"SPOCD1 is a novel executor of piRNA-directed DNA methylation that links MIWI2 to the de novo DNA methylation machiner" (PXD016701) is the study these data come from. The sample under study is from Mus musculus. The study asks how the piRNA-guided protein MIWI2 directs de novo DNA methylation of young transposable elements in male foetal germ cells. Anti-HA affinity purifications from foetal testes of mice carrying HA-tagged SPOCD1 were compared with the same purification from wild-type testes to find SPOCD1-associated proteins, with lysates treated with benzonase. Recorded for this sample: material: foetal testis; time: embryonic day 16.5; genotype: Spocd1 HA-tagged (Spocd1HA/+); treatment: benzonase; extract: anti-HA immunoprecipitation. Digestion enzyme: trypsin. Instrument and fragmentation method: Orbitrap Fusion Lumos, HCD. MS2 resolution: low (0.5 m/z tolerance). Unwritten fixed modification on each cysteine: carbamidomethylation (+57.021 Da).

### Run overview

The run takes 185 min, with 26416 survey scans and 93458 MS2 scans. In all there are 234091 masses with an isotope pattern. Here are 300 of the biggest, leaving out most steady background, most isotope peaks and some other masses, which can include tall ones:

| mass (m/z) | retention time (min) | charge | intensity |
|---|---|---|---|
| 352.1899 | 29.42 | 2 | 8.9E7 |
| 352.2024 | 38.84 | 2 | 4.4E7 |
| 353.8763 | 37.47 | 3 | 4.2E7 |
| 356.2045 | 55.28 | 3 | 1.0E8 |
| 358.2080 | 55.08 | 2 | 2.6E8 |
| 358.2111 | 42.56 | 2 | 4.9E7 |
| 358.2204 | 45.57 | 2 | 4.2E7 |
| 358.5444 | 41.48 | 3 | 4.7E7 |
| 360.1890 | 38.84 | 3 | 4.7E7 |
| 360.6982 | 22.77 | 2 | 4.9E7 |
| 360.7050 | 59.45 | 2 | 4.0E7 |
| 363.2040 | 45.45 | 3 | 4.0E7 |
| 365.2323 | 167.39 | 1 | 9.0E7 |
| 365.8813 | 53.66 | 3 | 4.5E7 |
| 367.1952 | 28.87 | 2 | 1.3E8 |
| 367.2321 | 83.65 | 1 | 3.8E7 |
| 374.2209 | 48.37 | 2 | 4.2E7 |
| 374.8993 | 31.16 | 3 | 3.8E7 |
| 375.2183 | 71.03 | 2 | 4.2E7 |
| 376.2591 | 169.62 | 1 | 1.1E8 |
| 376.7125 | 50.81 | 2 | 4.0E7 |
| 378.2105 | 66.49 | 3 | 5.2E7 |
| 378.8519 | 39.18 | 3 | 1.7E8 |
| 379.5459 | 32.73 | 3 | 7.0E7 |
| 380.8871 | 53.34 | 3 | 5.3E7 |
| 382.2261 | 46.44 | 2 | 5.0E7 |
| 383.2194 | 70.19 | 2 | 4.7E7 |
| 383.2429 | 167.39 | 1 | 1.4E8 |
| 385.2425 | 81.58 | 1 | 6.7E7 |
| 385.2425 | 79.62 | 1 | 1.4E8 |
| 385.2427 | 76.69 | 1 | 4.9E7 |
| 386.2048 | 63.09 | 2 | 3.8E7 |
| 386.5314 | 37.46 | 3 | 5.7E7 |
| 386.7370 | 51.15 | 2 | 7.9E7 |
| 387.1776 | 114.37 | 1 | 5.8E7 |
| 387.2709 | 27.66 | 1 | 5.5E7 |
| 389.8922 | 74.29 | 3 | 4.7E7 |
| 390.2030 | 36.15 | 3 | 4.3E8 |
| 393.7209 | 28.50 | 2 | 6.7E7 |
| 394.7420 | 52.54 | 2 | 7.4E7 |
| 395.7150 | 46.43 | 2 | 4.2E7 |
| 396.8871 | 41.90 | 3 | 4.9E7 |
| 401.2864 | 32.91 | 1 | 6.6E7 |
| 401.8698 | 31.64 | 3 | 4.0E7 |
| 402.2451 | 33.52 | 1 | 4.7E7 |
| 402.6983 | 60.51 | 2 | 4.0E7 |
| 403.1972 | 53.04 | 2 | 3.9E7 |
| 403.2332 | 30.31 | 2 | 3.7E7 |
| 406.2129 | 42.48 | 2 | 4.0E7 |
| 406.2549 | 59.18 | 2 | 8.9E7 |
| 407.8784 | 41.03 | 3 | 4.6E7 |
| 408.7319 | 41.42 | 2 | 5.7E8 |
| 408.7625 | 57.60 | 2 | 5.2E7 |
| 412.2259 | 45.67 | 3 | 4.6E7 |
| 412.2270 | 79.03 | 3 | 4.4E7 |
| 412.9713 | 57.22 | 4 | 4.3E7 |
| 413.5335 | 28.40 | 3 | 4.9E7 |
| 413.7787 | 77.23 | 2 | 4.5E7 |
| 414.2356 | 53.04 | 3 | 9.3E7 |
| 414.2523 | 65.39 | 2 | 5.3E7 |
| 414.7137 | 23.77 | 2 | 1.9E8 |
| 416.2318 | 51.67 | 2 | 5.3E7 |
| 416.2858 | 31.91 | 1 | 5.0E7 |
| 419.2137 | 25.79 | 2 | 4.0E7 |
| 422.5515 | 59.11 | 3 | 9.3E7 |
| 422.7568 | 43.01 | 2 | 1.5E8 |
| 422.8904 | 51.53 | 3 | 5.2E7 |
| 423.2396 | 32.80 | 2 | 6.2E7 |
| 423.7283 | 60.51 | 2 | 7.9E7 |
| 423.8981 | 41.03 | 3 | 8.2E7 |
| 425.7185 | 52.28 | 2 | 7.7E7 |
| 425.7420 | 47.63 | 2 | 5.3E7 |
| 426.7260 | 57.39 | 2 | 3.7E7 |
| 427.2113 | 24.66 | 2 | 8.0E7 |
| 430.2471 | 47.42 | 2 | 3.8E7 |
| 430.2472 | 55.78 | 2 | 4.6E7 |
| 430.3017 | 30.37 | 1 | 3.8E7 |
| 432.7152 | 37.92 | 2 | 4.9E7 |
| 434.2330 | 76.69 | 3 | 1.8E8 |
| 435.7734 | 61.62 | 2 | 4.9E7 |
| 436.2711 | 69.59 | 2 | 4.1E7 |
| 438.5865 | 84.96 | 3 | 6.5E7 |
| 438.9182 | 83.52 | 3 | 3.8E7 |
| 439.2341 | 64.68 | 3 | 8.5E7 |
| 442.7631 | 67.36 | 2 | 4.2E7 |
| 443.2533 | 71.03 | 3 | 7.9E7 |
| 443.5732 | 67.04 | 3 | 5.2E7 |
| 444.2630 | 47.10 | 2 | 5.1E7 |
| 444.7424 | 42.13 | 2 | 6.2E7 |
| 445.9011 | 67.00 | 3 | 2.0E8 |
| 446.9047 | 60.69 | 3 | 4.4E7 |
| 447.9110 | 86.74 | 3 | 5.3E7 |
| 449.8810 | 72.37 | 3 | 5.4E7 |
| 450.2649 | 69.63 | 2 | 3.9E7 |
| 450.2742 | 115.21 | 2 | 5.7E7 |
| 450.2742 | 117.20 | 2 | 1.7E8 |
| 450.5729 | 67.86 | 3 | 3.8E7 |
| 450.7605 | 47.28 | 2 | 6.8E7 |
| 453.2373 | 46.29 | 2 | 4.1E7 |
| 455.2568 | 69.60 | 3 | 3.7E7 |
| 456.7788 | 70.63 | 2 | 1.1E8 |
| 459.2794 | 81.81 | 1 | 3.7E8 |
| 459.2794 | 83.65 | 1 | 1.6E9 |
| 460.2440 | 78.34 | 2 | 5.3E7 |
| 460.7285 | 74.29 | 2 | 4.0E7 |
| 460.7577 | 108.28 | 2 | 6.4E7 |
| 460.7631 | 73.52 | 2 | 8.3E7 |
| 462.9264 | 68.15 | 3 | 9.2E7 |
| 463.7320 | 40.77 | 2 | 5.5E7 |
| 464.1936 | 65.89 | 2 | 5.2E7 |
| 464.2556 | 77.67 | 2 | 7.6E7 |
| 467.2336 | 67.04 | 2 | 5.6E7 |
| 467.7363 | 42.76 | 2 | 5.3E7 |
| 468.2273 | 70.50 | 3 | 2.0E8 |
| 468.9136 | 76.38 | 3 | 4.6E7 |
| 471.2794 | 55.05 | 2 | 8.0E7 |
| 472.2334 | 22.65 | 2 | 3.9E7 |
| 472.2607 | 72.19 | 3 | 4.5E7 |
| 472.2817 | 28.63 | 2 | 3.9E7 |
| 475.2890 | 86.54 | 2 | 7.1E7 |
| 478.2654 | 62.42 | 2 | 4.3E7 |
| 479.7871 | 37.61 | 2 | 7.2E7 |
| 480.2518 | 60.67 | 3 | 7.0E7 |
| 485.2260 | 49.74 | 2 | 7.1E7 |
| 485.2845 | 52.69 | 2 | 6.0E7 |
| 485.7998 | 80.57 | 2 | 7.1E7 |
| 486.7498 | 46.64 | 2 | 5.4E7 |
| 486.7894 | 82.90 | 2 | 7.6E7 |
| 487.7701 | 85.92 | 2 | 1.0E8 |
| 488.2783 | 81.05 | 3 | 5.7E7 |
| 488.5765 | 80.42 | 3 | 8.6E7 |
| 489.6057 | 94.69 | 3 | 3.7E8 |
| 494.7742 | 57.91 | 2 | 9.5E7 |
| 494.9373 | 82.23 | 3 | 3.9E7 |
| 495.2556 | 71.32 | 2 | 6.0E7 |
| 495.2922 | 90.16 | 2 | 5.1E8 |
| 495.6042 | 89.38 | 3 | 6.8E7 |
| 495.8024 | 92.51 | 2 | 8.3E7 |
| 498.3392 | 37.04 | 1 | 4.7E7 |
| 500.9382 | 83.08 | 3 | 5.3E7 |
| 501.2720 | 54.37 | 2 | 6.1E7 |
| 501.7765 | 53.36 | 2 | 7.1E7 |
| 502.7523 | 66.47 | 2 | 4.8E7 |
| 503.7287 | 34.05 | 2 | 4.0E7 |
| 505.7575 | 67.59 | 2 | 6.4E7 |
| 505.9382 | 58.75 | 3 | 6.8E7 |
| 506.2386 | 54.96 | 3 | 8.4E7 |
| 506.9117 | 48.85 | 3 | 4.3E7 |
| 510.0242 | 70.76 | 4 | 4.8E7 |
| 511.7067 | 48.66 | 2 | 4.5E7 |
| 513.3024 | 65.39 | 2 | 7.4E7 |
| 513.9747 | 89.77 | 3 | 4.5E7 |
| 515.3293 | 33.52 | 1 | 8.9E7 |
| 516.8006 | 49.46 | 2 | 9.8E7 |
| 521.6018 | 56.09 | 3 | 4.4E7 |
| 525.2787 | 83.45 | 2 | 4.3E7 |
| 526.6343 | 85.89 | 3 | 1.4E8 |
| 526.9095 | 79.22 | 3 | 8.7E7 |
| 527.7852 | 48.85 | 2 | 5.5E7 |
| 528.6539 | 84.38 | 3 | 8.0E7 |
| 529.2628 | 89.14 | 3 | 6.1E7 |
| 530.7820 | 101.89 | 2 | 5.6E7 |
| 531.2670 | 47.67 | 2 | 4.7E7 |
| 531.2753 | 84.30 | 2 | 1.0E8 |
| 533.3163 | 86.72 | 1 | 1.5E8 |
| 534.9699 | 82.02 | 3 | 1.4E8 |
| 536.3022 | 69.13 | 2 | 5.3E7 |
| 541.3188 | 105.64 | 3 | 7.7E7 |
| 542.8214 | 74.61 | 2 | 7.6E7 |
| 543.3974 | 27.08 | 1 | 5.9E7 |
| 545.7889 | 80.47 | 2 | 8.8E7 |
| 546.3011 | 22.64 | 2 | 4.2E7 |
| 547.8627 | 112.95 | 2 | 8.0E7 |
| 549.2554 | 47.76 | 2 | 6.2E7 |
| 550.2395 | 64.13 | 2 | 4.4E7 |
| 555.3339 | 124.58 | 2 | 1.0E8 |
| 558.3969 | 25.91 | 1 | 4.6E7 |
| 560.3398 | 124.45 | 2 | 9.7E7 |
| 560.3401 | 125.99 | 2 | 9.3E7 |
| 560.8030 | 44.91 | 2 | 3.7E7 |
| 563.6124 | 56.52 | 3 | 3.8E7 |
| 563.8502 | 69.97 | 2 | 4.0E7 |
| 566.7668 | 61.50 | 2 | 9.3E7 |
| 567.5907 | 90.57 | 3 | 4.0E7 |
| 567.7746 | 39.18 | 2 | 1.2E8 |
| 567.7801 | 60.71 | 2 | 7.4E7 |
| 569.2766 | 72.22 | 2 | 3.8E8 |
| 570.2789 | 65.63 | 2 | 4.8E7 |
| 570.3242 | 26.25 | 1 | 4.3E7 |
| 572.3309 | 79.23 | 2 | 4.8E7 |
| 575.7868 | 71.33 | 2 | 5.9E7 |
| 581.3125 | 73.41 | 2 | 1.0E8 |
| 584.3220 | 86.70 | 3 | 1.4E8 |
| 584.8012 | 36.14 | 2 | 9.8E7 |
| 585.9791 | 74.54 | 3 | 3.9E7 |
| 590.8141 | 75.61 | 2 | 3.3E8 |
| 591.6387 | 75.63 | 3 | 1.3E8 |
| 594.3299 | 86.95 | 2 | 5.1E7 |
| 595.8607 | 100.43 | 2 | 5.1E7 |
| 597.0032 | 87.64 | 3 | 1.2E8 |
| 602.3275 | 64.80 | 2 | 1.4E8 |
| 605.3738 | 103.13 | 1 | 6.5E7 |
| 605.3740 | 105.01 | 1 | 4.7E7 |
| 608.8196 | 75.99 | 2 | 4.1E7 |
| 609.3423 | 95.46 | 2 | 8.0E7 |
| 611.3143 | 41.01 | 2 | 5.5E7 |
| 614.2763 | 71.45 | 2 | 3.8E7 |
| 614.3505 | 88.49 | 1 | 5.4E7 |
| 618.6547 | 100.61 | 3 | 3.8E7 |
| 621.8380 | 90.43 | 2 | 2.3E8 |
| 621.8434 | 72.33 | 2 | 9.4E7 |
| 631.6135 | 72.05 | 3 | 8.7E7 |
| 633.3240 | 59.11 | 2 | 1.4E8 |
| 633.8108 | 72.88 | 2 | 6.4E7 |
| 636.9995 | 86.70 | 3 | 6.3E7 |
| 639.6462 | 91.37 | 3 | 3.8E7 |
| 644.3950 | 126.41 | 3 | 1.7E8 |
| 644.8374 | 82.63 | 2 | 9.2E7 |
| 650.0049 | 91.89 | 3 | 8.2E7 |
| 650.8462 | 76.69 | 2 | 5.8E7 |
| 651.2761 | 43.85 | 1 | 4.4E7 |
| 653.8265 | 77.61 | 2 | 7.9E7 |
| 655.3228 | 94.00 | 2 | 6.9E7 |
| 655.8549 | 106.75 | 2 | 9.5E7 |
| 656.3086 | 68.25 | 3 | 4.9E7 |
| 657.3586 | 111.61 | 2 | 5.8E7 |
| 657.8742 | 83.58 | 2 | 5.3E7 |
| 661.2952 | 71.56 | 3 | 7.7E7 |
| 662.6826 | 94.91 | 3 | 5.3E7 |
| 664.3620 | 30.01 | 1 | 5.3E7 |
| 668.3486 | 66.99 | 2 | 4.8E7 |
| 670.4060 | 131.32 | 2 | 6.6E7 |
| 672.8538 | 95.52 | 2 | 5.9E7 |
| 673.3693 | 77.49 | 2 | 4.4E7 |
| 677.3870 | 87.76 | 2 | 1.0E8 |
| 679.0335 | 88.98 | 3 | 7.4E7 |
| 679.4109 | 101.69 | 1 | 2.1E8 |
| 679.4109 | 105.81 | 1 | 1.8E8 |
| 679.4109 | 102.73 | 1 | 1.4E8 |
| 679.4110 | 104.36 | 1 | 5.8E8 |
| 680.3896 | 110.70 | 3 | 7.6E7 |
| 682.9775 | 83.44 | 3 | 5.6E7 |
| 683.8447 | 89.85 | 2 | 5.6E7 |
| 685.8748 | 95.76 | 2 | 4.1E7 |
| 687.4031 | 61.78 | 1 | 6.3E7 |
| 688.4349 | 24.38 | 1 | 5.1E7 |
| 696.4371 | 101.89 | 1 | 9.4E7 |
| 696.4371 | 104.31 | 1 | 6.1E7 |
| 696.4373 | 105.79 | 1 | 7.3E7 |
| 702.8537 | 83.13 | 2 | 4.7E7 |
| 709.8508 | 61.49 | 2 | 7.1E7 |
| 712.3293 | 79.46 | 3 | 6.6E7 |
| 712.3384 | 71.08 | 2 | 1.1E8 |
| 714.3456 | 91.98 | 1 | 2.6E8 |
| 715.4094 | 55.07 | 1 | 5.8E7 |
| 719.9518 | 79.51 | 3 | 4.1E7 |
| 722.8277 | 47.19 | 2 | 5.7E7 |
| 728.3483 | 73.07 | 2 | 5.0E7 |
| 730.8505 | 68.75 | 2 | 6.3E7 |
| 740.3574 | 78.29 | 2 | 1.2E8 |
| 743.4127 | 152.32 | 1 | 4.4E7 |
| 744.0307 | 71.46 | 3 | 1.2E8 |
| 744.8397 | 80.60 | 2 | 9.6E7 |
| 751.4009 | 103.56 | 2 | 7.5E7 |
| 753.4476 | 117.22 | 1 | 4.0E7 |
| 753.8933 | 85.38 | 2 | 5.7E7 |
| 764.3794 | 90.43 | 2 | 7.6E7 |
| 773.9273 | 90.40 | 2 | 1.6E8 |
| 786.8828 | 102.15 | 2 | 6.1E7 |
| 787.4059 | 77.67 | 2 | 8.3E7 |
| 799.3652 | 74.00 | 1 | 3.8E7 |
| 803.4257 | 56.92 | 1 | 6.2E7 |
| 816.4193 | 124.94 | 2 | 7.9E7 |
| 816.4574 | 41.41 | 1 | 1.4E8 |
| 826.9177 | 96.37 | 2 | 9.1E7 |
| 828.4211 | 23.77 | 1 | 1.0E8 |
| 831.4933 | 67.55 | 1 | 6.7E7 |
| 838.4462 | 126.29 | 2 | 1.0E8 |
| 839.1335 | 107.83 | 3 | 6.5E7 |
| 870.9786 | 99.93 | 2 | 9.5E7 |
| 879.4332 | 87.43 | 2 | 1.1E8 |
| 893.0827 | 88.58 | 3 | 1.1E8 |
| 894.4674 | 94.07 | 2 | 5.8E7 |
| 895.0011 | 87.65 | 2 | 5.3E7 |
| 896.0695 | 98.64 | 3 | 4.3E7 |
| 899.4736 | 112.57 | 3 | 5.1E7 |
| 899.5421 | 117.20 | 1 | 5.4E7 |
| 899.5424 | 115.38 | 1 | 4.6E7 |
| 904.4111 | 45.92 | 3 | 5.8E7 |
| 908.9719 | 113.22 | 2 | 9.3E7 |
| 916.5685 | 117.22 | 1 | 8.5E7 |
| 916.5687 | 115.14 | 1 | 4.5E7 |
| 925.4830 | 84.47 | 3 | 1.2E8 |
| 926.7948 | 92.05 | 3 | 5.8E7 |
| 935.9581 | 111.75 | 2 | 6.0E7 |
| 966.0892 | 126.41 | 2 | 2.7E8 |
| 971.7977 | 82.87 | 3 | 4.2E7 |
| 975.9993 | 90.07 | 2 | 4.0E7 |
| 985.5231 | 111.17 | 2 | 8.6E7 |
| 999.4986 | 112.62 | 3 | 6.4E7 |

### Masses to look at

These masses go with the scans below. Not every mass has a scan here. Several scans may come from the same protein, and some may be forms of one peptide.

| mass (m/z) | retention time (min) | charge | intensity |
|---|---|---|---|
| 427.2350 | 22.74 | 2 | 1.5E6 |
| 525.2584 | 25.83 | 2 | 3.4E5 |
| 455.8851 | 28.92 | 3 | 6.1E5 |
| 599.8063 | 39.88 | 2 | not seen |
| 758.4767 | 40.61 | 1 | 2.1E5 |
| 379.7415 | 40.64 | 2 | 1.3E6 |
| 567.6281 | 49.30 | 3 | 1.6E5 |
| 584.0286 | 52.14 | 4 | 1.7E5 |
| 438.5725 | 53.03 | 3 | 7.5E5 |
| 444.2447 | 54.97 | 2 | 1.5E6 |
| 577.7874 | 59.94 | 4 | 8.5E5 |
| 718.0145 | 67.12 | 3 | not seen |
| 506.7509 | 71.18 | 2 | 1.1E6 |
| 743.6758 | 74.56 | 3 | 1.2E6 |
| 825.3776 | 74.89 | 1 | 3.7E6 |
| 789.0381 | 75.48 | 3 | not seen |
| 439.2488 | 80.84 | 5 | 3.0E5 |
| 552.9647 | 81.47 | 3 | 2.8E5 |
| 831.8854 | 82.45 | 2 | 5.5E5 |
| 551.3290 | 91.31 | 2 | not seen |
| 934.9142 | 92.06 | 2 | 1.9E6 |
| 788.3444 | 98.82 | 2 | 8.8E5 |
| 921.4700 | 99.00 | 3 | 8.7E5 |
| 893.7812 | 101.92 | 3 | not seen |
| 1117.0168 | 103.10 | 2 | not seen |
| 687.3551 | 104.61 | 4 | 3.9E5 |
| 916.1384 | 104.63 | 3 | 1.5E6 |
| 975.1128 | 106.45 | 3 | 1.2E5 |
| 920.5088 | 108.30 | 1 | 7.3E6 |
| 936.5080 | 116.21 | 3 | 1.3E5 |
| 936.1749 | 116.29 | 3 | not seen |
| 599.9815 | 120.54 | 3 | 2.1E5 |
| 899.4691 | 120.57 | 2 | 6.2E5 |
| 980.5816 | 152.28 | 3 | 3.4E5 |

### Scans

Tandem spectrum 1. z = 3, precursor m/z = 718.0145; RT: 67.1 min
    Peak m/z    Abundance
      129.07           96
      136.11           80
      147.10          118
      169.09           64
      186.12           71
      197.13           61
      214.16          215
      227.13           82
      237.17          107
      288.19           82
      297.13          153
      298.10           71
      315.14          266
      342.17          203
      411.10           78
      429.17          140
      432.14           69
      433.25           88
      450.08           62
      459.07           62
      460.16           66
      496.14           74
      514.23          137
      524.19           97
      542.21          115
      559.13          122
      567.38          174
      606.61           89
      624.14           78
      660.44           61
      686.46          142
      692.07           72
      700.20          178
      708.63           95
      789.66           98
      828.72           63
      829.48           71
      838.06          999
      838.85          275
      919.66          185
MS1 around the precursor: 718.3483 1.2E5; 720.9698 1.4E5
Fragment annotation: y1-H2O 129.07, imm(Y) 136.11, y1 147.10, a2 186.12, b2-NH3 197.13, b2 214.16, b5^2+ 288.19, b3-H2O 297.13, b3 315.14, b4-H2O 460.16, y15^3+ or b10^2+ 559.13, y10^2+ 567.38, y11^2+ 624.14, y14^2+ 789.66, y15^2+ 838.06, y16^2+ 919.66
Peptide matches:
1) VNTYPEDSLPDEEKSSTIK (90%)
From: Mitogen-activated protein kinase kinase kinase kinase 5 (Map4k5, Q8BPM2)

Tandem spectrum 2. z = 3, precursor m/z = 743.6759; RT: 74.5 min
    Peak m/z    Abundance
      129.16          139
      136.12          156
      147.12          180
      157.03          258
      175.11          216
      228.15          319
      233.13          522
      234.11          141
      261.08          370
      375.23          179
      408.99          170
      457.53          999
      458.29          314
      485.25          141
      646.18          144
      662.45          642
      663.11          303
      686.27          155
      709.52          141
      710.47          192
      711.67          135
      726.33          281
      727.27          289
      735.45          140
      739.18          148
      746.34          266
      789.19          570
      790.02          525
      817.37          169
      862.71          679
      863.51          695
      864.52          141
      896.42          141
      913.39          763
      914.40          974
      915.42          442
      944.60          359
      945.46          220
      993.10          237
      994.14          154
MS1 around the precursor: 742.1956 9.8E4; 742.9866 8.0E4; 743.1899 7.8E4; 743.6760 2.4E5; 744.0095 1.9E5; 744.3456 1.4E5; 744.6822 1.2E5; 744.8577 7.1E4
Fragment annotation: imm(Y) 136.12, a2 147.12, b2-H2O or y1-H2O 157.03, y1 or b2 175.11, b3-H2O 228.15, y3 375.23, y7^2+ 408.99, y8^2+ 457.53, y14^2+ 789.19, y15^2+ 862.71, y8-NH3 896.42, y8 913.39
Peptide matches:
1) SSAPYFSAECTDPPKTDLSR (90%)
From: TBC domain-containing protein kinase-like protein (Tbck, Q8BM85)

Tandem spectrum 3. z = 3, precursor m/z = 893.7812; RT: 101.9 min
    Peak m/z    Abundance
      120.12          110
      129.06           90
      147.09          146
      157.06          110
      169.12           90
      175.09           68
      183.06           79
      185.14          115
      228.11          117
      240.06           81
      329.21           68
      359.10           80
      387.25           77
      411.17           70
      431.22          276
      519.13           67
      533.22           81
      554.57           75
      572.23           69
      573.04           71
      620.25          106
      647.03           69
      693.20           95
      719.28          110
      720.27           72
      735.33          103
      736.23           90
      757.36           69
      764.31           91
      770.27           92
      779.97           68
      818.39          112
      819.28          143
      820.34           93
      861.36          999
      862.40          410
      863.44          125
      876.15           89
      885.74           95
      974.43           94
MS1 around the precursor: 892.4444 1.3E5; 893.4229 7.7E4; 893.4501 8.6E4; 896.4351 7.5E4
Fragment annotation: imm(F) 120.12, a2 or y1-H2O 157.06, y1 175.09, b2 185.14, y3 359.10, y8^2+ 431.22, y5 533.22, b11^2+ 573.04, y6 693.20, b15-NH3^2+ or b15-H2O^2+ 735.33, y7 764.31, b8-H2O or b16-H2O^2+ 770.27, y8 861.36, y8 M+1 862.40, y9 974.43
Peptide matches:
1) AIGTACTLDKLSSPAAFLPACSSPSR selected as M+1 (90%)
From: C2 domain-containing protein 5 (C2cd5, Q7TPS5)

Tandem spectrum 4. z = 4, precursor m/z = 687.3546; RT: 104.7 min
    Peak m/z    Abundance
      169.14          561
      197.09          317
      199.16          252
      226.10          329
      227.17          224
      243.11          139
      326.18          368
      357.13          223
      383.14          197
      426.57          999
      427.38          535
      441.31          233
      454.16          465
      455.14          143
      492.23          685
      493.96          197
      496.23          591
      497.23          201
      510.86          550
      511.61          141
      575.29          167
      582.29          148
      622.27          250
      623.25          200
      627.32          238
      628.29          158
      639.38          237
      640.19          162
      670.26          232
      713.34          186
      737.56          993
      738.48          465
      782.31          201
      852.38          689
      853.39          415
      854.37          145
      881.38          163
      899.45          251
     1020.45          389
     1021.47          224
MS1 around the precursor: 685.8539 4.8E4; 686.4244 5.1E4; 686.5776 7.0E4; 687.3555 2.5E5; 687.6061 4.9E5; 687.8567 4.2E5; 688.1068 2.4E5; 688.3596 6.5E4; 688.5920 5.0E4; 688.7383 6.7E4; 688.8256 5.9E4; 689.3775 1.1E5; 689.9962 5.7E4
Fragment annotation: a2 199.16, b7^2+ 357.13, y14^3+ 492.23, b10^2+ 493.96, y4 496.23, y4 M+1 497.23, y9^2+ 510.86, b6 582.29, y5 627.32, y12^2+ 639.38, b7 713.34, y14^2+ 737.56, b8-H2O 782.31, y7 852.38, y7 M+1 853.39, y17^2+ or b9-H2O 881.38, b9 899.45, y9 1020.45, y9 M+1 1021.47
Peptide matches:
1) ILGGQLMSVSSSLPVEGAPAPQMPHSR (90%)
From: 3'-5' exoribonuclease 1 (Eri1, Q7TMF2)

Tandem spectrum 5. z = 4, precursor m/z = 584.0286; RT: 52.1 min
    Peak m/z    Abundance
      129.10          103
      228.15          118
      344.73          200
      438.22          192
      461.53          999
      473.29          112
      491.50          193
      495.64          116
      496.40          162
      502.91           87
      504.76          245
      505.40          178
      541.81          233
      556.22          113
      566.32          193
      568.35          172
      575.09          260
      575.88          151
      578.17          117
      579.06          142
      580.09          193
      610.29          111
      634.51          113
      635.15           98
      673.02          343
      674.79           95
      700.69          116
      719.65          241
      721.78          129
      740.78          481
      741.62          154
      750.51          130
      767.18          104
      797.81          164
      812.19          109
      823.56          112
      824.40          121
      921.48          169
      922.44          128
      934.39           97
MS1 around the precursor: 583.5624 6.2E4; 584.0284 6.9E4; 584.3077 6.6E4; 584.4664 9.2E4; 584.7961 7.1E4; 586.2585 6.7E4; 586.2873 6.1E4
Fragment annotation: y2-H2O 228.15, y6^2+ 344.73, y4 473.29, y15^3+ 541.81, y17^3+ 634.51, y18^3+ 673.02, y19^3+ 721.78, y20^3+ 740.78, y15^2+ 812.19, b15^2+ 823.56
Peptide matches:
1) LGM[Oxidation]DYDGRPHSGLDDSKNIAR (98%)
From: 3'-5' exoribonuclease 1 (Eri1, Q7TMF2)

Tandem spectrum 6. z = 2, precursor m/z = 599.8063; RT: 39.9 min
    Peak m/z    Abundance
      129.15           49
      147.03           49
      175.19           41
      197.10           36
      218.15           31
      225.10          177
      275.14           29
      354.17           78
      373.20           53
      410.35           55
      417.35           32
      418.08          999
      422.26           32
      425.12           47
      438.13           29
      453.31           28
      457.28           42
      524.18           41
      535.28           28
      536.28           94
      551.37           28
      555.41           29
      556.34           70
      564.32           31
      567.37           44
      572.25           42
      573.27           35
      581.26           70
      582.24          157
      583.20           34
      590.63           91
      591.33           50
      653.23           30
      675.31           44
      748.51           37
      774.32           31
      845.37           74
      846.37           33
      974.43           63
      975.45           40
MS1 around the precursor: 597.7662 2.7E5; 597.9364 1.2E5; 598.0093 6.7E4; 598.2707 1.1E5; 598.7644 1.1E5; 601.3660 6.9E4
Fragment annotation: y1 147.03, a2 197.10, y2 218.15, b2 225.10, b3 354.17, b8-H2O^2+ 418.08, b4 425.12, b5 524.18, y10^2+ 556.34, precursor-H2O^2+ 590.63, b6 653.23, y6 675.31, y7 774.32, y8 845.37, y8 M+1 846.37, y9 974.43, y9 M+1 975.45
Peptide matches:
1) SHEAVESLQAK (99%)
From: MKIAA4127 protein (Bltp3a, Q570Z6)

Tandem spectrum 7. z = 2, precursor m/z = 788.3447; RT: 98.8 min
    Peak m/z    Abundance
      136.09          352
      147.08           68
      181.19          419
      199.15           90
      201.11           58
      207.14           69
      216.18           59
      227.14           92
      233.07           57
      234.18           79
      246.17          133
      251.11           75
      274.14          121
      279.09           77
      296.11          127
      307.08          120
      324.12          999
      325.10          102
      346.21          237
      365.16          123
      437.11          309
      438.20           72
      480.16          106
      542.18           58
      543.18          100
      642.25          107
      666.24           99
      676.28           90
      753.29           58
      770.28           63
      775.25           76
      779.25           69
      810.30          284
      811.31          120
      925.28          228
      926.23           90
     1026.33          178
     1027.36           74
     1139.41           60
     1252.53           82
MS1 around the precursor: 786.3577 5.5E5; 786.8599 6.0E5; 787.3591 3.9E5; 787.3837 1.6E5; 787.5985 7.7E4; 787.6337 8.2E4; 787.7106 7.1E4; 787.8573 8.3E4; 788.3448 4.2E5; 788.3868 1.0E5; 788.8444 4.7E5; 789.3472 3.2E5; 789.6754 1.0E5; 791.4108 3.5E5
Fragment annotation: y1 147.08, y2-H2O 216.18, y2 234.18, a2 296.11, b2 324.12, y3 365.16, b3 437.11, b3 M+1 438.20, y4 480.16, y5 666.24, y6 753.29, precursor-H2O^2+ 779.25, y7 810.30, y7 M+1 811.31, y8 925.28, y8 M+1 926.23, y9 1026.33, y9 M+1 1027.36, y10 1139.41, y11 1252.53
Peptide matches:
1) YCILTDGSWDMSK (99%)
From: 3'-5' exoribonuclease 1 (Eri1, Q7TMF2)

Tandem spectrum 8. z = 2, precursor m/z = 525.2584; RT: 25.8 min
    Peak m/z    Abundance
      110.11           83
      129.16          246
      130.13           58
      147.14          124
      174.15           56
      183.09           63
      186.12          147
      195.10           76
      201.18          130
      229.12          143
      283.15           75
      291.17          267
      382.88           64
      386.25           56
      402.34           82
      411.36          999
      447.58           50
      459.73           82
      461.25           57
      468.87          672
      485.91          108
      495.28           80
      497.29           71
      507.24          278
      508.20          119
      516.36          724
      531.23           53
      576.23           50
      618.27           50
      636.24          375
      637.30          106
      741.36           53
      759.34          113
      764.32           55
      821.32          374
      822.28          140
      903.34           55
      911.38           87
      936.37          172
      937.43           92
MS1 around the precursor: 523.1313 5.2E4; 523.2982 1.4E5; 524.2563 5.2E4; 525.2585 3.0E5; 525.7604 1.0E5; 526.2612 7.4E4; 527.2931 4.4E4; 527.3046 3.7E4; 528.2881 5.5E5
Fragment annotation: y1-H2O 129.16, y1 147.14, a2 201.18, b2 229.12, y3 291.17, y7^2+ 382.88, a4 386.25, y8-H2O^2+ 402.34, y8^2+ 411.36, y9-H2O^2+ 459.73, y9^2+ 468.87, y5 507.24, y5 M+1 508.20, precursor-H2O^2+ 516.36, y6-H2O 618.27, y6 636.24, y6 M+1 637.30, b7-H2O 741.36, b7 759.34, y7 764.32, y8 821.32, y8 M+1 822.28, b9 903.34, y9 936.37, y9 M+1 937.43
Peptide matches:
1) LDGKETDGSK (99%)
From: 3'-5' exoribonuclease 1 (Eri1, Q7TMF2)

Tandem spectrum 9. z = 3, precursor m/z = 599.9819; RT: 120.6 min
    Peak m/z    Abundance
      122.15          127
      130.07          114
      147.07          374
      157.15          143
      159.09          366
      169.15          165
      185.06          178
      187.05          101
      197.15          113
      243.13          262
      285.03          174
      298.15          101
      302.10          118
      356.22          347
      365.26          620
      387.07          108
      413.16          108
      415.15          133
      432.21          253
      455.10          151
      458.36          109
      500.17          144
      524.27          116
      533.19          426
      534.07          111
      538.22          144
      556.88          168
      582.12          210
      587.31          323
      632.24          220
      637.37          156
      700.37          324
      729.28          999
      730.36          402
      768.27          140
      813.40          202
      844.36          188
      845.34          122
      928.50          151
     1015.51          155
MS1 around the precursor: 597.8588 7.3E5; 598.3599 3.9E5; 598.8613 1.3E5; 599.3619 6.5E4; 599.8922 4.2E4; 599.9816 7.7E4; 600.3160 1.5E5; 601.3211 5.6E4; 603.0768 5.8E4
Fragment annotation: b2^2+ 122.15, y1-H2O 157.15, imm(W) 159.09, b2 243.13, b3 356.22, y6^2+ 365.26, y3-NH3 415.15, y3 432.21, b4 455.10, b5-H2O 524.27, y4 533.19, y4 M+1 534.07, y5 632.24, b6-H2O 637.37, y6 729.28, y6 M+1 730.36, b7 768.27, y7 844.36, y7 M+1 845.34
Peptide matches:
1) NQIVSLLWDPVTPCR (99%)
From: Elongator complex protein 1 (Elp1, Q7TT37)

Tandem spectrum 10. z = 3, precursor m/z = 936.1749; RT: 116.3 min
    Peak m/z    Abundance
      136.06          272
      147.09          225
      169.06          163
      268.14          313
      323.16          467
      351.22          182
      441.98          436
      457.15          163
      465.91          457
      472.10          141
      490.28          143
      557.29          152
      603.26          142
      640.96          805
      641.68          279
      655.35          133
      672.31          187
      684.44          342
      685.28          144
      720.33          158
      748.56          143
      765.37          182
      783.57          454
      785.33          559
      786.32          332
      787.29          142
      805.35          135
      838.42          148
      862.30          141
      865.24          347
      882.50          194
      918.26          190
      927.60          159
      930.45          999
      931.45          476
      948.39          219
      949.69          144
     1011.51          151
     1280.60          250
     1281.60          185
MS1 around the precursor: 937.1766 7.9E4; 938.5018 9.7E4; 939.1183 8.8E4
Fragment annotation: imm(Y) 136.06, b8^2+ 441.98, y8^2+ 465.91, b9^2+ 490.28, b5 557.29, y12^2+ 640.96, b6-NH3 655.35, b6 672.31, y13^2+ 684.44, y6 720.33, y15^2+ 783.57, b7 785.33, b7 M+1 786.32, y16^2+ 865.24, b8 882.50, y8 930.45, y8 M+1 931.45, y19^2+ or y9-H2O 1011.51, y12 1280.60, y12 M+1 1281.60
Peptide matches:
1) VTLKDDIPPVYPTSPGPVPITLAMER (90%)
From: MKIAA4127 protein (Bltp3a, Q570Z6)

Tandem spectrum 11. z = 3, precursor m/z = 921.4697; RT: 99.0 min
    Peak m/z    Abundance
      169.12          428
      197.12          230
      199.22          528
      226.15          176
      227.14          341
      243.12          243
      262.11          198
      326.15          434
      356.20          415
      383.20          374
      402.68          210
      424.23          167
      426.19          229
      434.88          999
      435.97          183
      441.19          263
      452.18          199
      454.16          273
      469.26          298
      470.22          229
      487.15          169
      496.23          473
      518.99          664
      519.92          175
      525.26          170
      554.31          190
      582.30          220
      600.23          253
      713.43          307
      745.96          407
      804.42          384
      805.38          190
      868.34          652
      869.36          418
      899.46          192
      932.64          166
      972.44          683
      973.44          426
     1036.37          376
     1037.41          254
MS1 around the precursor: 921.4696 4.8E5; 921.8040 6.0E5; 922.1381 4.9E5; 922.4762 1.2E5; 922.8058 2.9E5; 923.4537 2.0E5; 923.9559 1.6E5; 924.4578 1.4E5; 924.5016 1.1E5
Relative to scan 4, the neutral mass is about 16.00 Da heavier. Shared peaks include scan 4's b6, b7, b9 and y4. Moved by the same mass, divided by the ion's charge: scan 4's y7 to 868.34, y9 to 1036.37, y9^2+ to 518.99.
Fragment annotation: a2 199.22, b2 227.14, y2 262.11, y7^2+ 434.88, b5-NH3 452.18, b5 469.26, y4 496.23, y9^2+ 518.99, a6 or y10^2+ 554.31, b6 582.30, b7 713.43, y7 868.34, y7 M+1 869.36, b9 899.46, y18^2+ 932.64, y9 1036.37, y9 M+1 1037.41
Peptide matches:
1) ILGGQLMSVSSSLPVEGAPAPQM[Oxidation]PHSR (90%)
From: 3'-5' exoribonuclease 1 (Eri1, Q7TMF2)

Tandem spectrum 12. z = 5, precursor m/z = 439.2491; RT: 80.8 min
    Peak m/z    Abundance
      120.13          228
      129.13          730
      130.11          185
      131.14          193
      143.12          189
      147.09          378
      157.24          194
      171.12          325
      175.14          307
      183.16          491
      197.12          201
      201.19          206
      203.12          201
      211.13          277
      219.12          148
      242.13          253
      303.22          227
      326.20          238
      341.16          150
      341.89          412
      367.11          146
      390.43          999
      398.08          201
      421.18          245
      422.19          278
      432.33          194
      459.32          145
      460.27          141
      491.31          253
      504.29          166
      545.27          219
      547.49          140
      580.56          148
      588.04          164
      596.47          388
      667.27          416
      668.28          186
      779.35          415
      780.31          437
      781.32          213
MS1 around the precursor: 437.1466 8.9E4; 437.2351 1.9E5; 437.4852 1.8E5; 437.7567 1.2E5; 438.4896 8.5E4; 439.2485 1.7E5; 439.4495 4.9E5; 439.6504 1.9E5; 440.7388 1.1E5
Fragment annotation: imm(F) 120.13, a2 143.12, b2 171.12, y1 175.14, b3 242.13, y2 303.22, b4 341.16, y5^2+ 341.89, y6^2+ 390.43, b5 or y10^3+ 398.08, y3 432.33, y8^2+ 491.31, y4 545.27, y10^2+ 596.47, y6 779.35
Peptide matches:
1) LGAVGGN[Deamidated]GFKVPLTTPHLEKR (85%)
From: Elongator complex protein 1 (Elp1, Q7TT37)

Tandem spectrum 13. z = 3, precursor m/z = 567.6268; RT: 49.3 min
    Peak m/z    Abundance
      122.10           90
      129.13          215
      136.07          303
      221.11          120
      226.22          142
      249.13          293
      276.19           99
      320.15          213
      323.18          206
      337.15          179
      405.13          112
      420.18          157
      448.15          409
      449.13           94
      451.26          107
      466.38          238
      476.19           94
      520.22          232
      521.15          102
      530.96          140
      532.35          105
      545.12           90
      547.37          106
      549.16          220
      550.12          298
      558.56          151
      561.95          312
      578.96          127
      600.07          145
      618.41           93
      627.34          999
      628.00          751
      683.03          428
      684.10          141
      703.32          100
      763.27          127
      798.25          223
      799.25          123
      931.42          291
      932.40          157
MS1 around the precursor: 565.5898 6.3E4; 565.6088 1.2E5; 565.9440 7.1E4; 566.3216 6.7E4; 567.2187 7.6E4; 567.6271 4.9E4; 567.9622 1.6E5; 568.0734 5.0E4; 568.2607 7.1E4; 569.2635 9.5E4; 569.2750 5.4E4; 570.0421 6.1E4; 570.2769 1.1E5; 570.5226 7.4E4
Fragment annotation: a2 221.11, b2 249.13, b3 320.15, a4 420.18, b4 448.15, b4 M+1 449.13, y9^2+ 466.38, b5 545.12, y5 547.37, precursor-H2O^3+ 561.95, y11^2+ 578.96, y12-H2O^2+ 618.41, y12^2+ 627.34, y7 763.27, y9 931.42, y9 M+1 932.40
Peptide matches:
1) [Gln->pyro-Glu]-QHAQPPKPASESSVVR (90%)
From: TBC domain-containing protein kinase-like protein (Tbck, Q8BM85)

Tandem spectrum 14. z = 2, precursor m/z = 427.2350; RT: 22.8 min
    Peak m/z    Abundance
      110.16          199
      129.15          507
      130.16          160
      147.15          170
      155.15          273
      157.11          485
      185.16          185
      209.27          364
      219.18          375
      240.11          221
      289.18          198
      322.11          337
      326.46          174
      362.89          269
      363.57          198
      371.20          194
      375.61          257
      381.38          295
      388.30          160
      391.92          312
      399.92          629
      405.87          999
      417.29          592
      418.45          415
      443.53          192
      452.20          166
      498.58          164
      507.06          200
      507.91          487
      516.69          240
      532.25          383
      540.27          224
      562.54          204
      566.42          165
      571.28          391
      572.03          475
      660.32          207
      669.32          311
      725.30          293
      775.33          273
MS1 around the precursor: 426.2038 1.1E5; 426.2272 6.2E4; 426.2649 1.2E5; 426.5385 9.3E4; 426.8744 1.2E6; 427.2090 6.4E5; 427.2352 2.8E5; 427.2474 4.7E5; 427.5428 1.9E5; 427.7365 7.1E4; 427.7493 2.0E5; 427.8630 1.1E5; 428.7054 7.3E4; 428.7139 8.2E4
Fragment annotation: imm(H) 110.16, y1-H2O 129.15, y1 147.15, b2 209.27, b3 322.11, y6^2+ 391.92, y4 532.25
Peptide matches:
1) AHLNRDK (70%)
From: Ubiquitin-like domain-containing CTD phosphatase 1 (Ublcp1, Q8BGR9), if the peptide is right

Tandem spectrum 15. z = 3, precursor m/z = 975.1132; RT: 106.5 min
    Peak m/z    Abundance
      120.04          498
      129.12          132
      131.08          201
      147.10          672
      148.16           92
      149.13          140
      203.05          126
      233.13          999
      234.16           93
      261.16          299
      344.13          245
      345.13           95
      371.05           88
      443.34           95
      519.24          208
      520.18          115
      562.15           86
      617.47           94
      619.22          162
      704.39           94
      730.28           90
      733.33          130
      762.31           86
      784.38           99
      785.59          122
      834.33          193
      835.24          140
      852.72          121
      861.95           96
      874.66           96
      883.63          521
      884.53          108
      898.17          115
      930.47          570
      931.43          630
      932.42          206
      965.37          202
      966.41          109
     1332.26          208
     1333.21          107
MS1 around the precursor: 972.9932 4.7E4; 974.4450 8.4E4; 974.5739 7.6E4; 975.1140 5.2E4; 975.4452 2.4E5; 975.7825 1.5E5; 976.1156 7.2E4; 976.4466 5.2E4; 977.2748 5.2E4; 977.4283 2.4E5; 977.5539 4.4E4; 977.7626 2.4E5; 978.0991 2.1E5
Fragment annotation: imm(F) 120.04, b2^2+ 131.08, a2 233.13, b2 261.16, y4 562.15, y5 619.22, y6 733.33, y13^2+ 785.59, y7 834.33, y15^2+ 883.63, y8 965.37, y8 M+1 966.41, y24^2+ 1332.26
Peptide matches:
1) FISSN[Deamidated]GSDFSDPVYKEIAMTNGCINR (55%)
From: 3'-5' exoribonuclease 1 (Eri1, Q7TMF2), if the peptide is right

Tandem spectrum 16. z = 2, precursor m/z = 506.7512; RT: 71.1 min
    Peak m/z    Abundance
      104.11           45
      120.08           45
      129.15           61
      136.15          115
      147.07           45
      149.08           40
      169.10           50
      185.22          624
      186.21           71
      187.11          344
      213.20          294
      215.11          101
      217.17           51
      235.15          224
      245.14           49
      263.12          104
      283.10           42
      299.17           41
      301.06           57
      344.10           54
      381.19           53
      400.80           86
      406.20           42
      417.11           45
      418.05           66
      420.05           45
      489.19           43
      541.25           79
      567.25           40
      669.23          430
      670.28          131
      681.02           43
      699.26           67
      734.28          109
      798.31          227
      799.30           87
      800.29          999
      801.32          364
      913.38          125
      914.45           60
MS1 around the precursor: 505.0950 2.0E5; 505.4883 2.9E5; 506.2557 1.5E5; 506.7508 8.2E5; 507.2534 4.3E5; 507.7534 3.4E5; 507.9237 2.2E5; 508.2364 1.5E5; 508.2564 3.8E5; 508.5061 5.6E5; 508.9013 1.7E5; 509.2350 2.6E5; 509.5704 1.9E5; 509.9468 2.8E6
Fragment annotation: imm(M) 104.11, imm(F) 120.08, y1-H2O 129.15, y1 147.07, a2 185.22, b2 213.20, y2-NH3 217.17, b3 344.10, y3 381.19, y7^2+ 400.80, y4 541.25, y6 669.23, y6 M+1 670.28, y7 800.29, y7 M+1 801.32, y8 913.38, y8 M+1 914.45
Peptide matches:
1) VLMGACFSK (99%)
From: Mitogen-activated protein kinase kinase kinase kinase 5 (Map4k5, Q8BPM2)

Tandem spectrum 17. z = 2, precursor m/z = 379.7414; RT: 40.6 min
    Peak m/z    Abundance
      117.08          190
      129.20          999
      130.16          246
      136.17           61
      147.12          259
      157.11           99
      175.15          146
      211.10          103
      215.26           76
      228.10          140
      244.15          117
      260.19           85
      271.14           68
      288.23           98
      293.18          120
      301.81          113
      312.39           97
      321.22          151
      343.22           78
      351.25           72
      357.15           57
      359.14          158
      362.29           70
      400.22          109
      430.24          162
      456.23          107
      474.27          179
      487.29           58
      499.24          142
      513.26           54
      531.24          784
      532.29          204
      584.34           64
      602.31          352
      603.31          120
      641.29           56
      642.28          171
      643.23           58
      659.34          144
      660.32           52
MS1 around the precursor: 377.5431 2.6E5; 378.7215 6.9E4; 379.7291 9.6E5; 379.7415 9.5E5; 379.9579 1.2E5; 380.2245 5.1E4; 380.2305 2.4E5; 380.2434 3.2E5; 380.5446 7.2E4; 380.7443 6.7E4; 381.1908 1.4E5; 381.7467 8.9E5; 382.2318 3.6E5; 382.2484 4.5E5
Fragment annotation: a2 or y1-H2O 129.20, y1 147.12, b2 157.11, y2 260.19, y5^2+ 301.81, y6^2+ 351.25, y3 359.14, b4 400.22, y4-H2O 456.23, y4 474.27, b5 499.24, y5 602.31, y5 M+1 603.31
Peptide matches:
1) GVKDVLK (99%)
From: 3'-5' exoribonuclease 1 (Eri1, Q7TMF2)

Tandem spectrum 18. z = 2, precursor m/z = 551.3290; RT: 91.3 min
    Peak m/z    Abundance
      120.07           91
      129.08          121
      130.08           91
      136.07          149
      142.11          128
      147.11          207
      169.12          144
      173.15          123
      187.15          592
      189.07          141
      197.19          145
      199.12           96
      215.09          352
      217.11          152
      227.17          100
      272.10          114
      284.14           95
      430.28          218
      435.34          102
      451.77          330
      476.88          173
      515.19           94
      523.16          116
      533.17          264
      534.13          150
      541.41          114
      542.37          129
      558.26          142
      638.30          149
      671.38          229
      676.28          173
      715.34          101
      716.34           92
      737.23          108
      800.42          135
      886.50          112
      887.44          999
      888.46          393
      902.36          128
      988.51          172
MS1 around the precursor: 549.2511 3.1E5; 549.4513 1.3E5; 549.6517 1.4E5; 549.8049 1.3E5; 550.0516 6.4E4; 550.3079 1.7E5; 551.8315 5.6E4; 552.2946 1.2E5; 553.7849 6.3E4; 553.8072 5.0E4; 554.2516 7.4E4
Fragment annotation: y1-H2O 129.08, y1 147.11, a2 187.15, b2 215.09, b3-H2O 284.14, y4 430.28, precursor-H2O^2+ 542.37, y5 558.26, y6 671.38, y7 800.42, y8 887.44, y8 M+1 888.46, y9 988.51
Peptide matches:
1) LTSELQGLLK (99%)
From: Zinc finger protein with KRAB and SCAN domains 3 (Zkscan3, Q91VW9)

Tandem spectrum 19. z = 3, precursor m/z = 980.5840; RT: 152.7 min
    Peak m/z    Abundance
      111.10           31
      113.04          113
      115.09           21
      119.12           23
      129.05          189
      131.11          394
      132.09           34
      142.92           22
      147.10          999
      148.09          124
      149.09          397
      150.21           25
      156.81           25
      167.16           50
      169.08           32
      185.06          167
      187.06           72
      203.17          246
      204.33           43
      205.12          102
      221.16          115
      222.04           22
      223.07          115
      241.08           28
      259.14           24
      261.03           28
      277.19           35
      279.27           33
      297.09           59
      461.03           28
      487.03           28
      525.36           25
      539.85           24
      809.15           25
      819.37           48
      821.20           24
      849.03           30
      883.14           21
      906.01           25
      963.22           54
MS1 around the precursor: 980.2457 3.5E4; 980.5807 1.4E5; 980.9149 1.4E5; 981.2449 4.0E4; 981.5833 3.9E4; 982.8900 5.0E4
Fragment annotation: none made
Peptide matches: unknown

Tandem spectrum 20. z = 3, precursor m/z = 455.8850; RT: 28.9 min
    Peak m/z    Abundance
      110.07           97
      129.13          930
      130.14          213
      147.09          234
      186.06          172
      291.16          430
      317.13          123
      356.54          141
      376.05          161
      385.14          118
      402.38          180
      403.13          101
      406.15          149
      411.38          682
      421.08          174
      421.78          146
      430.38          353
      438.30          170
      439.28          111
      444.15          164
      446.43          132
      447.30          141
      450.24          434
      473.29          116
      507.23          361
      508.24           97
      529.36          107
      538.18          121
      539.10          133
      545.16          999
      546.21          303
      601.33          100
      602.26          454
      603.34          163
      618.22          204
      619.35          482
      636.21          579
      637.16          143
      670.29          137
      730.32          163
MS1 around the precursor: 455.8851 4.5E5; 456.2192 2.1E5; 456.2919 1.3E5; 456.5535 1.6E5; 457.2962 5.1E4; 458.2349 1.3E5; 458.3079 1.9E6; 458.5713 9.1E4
Against scan 8, the neutral mass is about 316.13 Da heavier. Recurring here: scan 8's y1, y3, y5, y6 and y8^2+. Shifted by that mass: scan 8's b2 to 545.16 (b4 here).
Fragment annotation: y1-H2O 129.13, y1 147.09, y3 291.16, b2 317.13, y4 406.15, y8^2+ 411.38, b7^2+ 430.38, precursor-H2O^3+ 450.24, y5 507.23, y5 M+1 508.24, b9-H2O^2+ 529.36, b9^2+ 538.18, b4 545.16, b4 M+1 546.21, b11-H2O^2+ 601.33, b5 602.26, y6-H2O 618.22, y6 636.21, y6 M+1 637.16, b6 730.32
Peptide matches:
1) CRLDGKETDGSK (99%)
From: 3'-5' exoribonuclease 1 (Eri1, Q7TMF2)

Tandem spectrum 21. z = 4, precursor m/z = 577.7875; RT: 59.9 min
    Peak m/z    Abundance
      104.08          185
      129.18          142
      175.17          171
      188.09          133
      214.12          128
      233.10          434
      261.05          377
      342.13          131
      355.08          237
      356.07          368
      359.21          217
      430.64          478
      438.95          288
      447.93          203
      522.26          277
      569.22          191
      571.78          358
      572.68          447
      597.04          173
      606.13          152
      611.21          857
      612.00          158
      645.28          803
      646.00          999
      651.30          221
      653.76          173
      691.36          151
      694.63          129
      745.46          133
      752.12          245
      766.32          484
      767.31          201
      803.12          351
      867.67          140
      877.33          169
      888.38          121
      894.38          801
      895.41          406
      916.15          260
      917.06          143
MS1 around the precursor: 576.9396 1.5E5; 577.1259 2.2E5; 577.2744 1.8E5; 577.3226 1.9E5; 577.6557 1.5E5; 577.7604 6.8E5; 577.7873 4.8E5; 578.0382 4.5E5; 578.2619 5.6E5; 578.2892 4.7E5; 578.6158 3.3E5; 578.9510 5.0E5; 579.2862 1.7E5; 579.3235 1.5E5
Compared with scan 1, this peptide measures about 156.10 Da heavier. Shared peaks include scan 1's b2. Shifted by that mass, divided by the ion's charge: scan 1's y10^2+ to 645.28 (y11^2+ here), y14^2+ to 867.67 (y15^2+ here), y15^2+ to 916.15 (y16^2+ here).
Fragment annotation: y1 175.17, b2 214.12, y11^3+ 430.64, y10^2+ 597.04, y16^3+ 611.21, y11^2+ 645.28, y6 691.36, y13^2+ or b13^2+ 745.46, y14^2+ 803.12, y15^2+ 867.67, b8-H2O 888.38, y16^2+ 916.15
Peptide matches:
1) VNTYPEDSLPDEEKSSTIKR (90%)
From: Mitogen-activated protein kinase kinase kinase kinase 5 (Map4k5, Q8BPM2)

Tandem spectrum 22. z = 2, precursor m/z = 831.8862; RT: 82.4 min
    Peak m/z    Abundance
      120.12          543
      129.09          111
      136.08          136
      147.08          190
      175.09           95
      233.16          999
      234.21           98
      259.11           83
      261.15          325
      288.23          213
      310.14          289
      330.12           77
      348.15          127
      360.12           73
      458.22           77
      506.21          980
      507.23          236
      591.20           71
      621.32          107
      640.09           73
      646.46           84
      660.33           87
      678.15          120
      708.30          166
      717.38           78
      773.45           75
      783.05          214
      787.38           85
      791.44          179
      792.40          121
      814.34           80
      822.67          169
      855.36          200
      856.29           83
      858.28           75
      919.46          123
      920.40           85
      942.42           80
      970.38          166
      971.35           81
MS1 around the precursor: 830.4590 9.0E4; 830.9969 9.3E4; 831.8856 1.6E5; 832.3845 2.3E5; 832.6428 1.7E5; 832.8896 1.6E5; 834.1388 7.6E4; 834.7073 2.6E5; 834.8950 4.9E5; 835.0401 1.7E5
Fragment annotation: y1-H2O 129.09, imm(Y) 136.08, y1 147.08, a2 233.16, b2 261.15, y2 310.14, b3-H2O 330.12, b3 348.15, y4 506.21, y4 M+1 507.23, y5 621.32, y6 708.30, precursor-H2O^2+ 822.67, y7 855.36, y7 M+1 856.29, y8 970.38, y8 M+1 971.35
Peptide matches:
1) FISSNGSDFSDPVYK (99%)
From: 3'-5' exoribonuclease 1 (Eri1, Q7TMF2)

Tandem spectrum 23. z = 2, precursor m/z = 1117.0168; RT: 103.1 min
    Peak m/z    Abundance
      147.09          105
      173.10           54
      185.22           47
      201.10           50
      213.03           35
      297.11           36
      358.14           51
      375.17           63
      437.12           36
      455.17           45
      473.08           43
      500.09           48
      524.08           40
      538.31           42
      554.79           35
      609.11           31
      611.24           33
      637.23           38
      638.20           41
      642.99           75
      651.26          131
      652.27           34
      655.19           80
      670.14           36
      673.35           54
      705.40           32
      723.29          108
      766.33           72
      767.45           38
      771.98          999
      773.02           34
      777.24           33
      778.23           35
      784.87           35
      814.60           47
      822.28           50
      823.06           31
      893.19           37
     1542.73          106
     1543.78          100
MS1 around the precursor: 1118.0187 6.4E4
Fragment annotation: a2 173.10, b2 201.10, y3-NH3 358.14, y3 375.17, y4 538.31, y5 651.26, y5 M+1 652.27, b8-H2O 673.35, y11^2+ 723.29, y6 766.33, y6 M+1 767.45, y12^2+ 771.98, y13^2+ 822.28, y12 1542.73, y12 M+1 1543.78
Peptide matches:
1) SIGSSGTTPPYCCVDLYSLR (90%)
From: BCAS3 microtubule associated cell migration factor (Bcas3, Q8CCN5)

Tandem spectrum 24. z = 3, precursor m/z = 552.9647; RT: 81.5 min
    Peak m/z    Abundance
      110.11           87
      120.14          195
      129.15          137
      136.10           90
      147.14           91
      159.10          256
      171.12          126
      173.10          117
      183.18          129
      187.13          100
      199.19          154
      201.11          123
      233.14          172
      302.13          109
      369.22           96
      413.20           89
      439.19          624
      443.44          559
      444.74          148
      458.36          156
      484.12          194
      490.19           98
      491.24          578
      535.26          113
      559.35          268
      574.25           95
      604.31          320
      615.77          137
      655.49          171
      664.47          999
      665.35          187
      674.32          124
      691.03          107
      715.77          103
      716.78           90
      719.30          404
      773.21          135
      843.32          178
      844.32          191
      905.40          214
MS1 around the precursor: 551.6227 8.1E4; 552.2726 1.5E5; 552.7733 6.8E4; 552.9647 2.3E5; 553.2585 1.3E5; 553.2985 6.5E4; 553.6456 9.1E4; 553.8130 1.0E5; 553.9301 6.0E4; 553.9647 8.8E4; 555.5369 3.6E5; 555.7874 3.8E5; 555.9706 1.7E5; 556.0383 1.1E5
Fragment annotation: a3 302.13, y12^3+ 443.44, y4 or y8^2+ 458.36, y10^2+ 559.35, y11^2+ 615.77, y12-H2O^2+ 655.49, y12^2+ 664.47, y6 674.32
Peptide matches:
1) ESIPLSDLKSEVSPR (90%)
From: TBC domain-containing protein kinase-like protein (Tbck, Q8BM85)

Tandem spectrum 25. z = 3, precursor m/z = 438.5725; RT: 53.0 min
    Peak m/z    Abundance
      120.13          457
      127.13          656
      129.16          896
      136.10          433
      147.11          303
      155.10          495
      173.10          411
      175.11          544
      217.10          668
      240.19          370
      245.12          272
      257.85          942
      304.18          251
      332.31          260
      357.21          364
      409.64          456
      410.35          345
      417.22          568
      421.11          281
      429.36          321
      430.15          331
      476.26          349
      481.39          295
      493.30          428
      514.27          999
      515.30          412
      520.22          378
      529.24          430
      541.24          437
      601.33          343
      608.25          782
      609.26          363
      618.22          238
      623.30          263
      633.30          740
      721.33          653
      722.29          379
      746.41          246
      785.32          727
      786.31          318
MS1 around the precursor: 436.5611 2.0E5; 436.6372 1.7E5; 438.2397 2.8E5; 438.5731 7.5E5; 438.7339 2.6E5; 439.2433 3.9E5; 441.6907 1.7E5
Fragment annotation: b2-H2O 155.10, b2 173.10, y1 175.11, y2 304.18, y9-H2O^3+ 332.31, b7^2+ 357.21, y3 417.22, b4 430.15, y4 514.27, y4 M+1 515.30, b5 529.24, y5 601.33, y7 785.32, y7 M+1 786.31
Peptide matches:
1) ATEKVPSSPLER (99%)
From: Condensin complex subunit 1 (Ncapd2, Q8K2Z4)

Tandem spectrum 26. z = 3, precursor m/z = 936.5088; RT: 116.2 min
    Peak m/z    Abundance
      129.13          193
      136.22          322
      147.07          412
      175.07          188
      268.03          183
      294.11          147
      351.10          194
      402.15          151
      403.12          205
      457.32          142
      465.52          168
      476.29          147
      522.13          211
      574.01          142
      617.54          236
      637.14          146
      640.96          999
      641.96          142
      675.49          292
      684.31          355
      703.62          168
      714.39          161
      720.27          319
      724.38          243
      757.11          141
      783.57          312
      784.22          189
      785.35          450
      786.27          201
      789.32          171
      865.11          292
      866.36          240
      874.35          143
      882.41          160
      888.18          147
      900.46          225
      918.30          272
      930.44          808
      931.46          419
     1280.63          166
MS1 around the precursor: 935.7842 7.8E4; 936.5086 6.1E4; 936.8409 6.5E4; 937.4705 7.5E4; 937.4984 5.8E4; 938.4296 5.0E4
Fragment annotation: imm(Y) 136.22, y1 175.07, y12^2+ 640.96, y13-H2O^2+ 675.49, y13^2+ 684.31, y6 720.27, y15^2+ 783.57, b7 785.35, b7 M+1 786.27, y16^2+ 865.11, b8 882.41, y8 930.44, y8 M+1 931.46, y12 1280.63
Peptide matches:
1) VTLKDDIPPVYPTSPGPVPITLAMER selected as M+1 (90%)
From: MKIAA4127 protein (Bltp3a, Q570Z6)

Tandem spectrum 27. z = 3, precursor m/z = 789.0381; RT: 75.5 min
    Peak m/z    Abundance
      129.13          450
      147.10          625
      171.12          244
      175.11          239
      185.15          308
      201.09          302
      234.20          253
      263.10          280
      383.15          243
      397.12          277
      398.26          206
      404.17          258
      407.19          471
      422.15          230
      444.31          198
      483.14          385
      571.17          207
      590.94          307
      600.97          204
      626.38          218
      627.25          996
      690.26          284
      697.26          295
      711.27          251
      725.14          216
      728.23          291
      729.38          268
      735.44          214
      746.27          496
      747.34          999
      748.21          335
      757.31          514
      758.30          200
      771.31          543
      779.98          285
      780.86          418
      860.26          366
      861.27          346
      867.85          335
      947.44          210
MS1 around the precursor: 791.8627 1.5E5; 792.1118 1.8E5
Fragment annotation: y1-H2O 129.13, y1 147.10, y2 234.20, b4-NH3 383.15, y4 404.17, y7 690.26, b7-H2O 728.23, b7 746.27, y8 747.34, y8 M+1 748.21, y9 860.26, y10 947.44
Peptide matches:
1) QSSPSCVPVAETSSSIGNGDGISK selected as M+1 (90%)
From: Mitogen-activated protein kinase kinase kinase kinase 5 (Map4k5, Q8BPM2)

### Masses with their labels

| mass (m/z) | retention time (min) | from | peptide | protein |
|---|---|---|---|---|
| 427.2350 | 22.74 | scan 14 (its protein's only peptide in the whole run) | AHLNRDK (uncertain) | Ublcp1, if the peptide is right (rests on one peptide) |
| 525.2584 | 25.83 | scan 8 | LDGKETDGSK | Eri1 |
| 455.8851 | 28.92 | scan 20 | CRLDGKETDGSK | Eri1 |
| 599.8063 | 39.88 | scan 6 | SHEAVESLQAK | Bltp3a |
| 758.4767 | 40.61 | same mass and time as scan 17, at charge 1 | GVKDVLK | Eri1 |
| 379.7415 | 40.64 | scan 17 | GVKDVLK | Eri1 |
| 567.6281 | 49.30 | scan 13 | [Gln->pyro-Glu]-QHAQPPKPASESSVVR | Tbck |
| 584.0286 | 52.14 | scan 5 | LGM[Oxidation]DYDGRPHSGLDDSKNIAR | Eri1 |
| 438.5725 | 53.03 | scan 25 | ATEKVPSSPLER | Ncapd2 |
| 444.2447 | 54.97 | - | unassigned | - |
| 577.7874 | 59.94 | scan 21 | VNTYPEDSLPDEEKSSTIKR | Map4k5 |
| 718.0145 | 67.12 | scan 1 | VNTYPEDSLPDEEKSSTIK | Map4k5 |
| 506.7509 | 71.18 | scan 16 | VLMGACFSK | Map4k5 |
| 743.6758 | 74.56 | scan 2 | SSAPYFSAECTDPPKTDLSR | Tbck |
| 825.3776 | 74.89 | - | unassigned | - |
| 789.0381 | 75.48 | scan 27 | QSSPSCVPVAETSSSIGNGDGISK selected as M+1 | Map4k5 |
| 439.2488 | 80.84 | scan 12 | LGAVGGN[Deamidated]GFKVPLTTPHLEKR | Elp1 |
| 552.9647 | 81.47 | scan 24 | ESIPLSDLKSEVSPR | Tbck |
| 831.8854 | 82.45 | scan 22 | FISSNGSDFSDPVYK | Eri1 |
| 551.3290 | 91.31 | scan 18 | LTSELQGLLK | Zkscan3 |
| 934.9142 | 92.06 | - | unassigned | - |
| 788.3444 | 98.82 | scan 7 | YCILTDGSWDMSK | Eri1 |
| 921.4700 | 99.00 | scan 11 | ILGGQLMSVSSSLPVEGAPAPQM[Oxidation]PHSR | Eri1 |
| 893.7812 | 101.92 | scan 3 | AIGTACTLDKLSSPAAFLPACSSPSR selected as M+1 | C2cd5 |
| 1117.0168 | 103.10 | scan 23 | SIGSSGTTPPYCCVDLYSLR | Bcas3 |
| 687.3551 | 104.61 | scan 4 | ILGGQLMSVSSSLPVEGAPAPQMPHSR | Eri1 |
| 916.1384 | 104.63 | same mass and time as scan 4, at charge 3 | ILGGQLMSVSSSLPVEGAPAPQMPHSR | Eri1 |
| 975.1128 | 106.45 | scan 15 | FISSN[Deamidated]GSDFSDPVYKEIAMTNGCINR (uncertain) | Eri1, if the peptide is right |
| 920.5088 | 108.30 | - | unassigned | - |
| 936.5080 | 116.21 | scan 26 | VTLKDDIPPVYPTSPGPVPITLAMER selected as M+1 | Bltp3a |
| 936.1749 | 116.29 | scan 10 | VTLKDDIPPVYPTSPGPVPITLAMER | Bltp3a |
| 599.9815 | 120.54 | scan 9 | NQIVSLLWDPVTPCR | Elp1 |
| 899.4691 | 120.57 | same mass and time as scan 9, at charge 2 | NQIVSLLWDPVTPCR | Elp1 |
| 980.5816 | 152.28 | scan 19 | unassigned | - |

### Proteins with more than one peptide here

- Scans 1, 16, 21 and 27: 4 peptides of Mitogen-activated protein kinase kinase kinase kinase 5 (Map4k5, Q8BPM2). These scans cover residues 398-417, 432-455 and 493-501 of its 847 residues.
- Scans 2, 13 and 24: 3 peptides of TBC domain-containing protein kinase-like protein (Tbck, Q8BM85). These scans cover residues 712-762 of its 893 residues.
- Scans 4, 5, 7, 8, 11, 17, 20 and 22: 7 peptides of 3'-5' exoribonuclease 1 (Eri1, Q7TMF2). These scans cover residues 37-63, 93-99, 221-233, 280-300 and 318-344 of its 345 residues. Scan 15 may belong here too.
- Scans 6, 10 and 26: 2 peptides of MKIAA4127 protein (Bltp3a, Q570Z6). These scans cover residues 1041-1051 and 1396-1421 of its 1510 residues.
- Scans 9 and 12: 2 peptides of Elongator complex protein 1 (Elp1, Q7TT37). These scans cover residues 344-358 and 463-483 of its 1333 residues.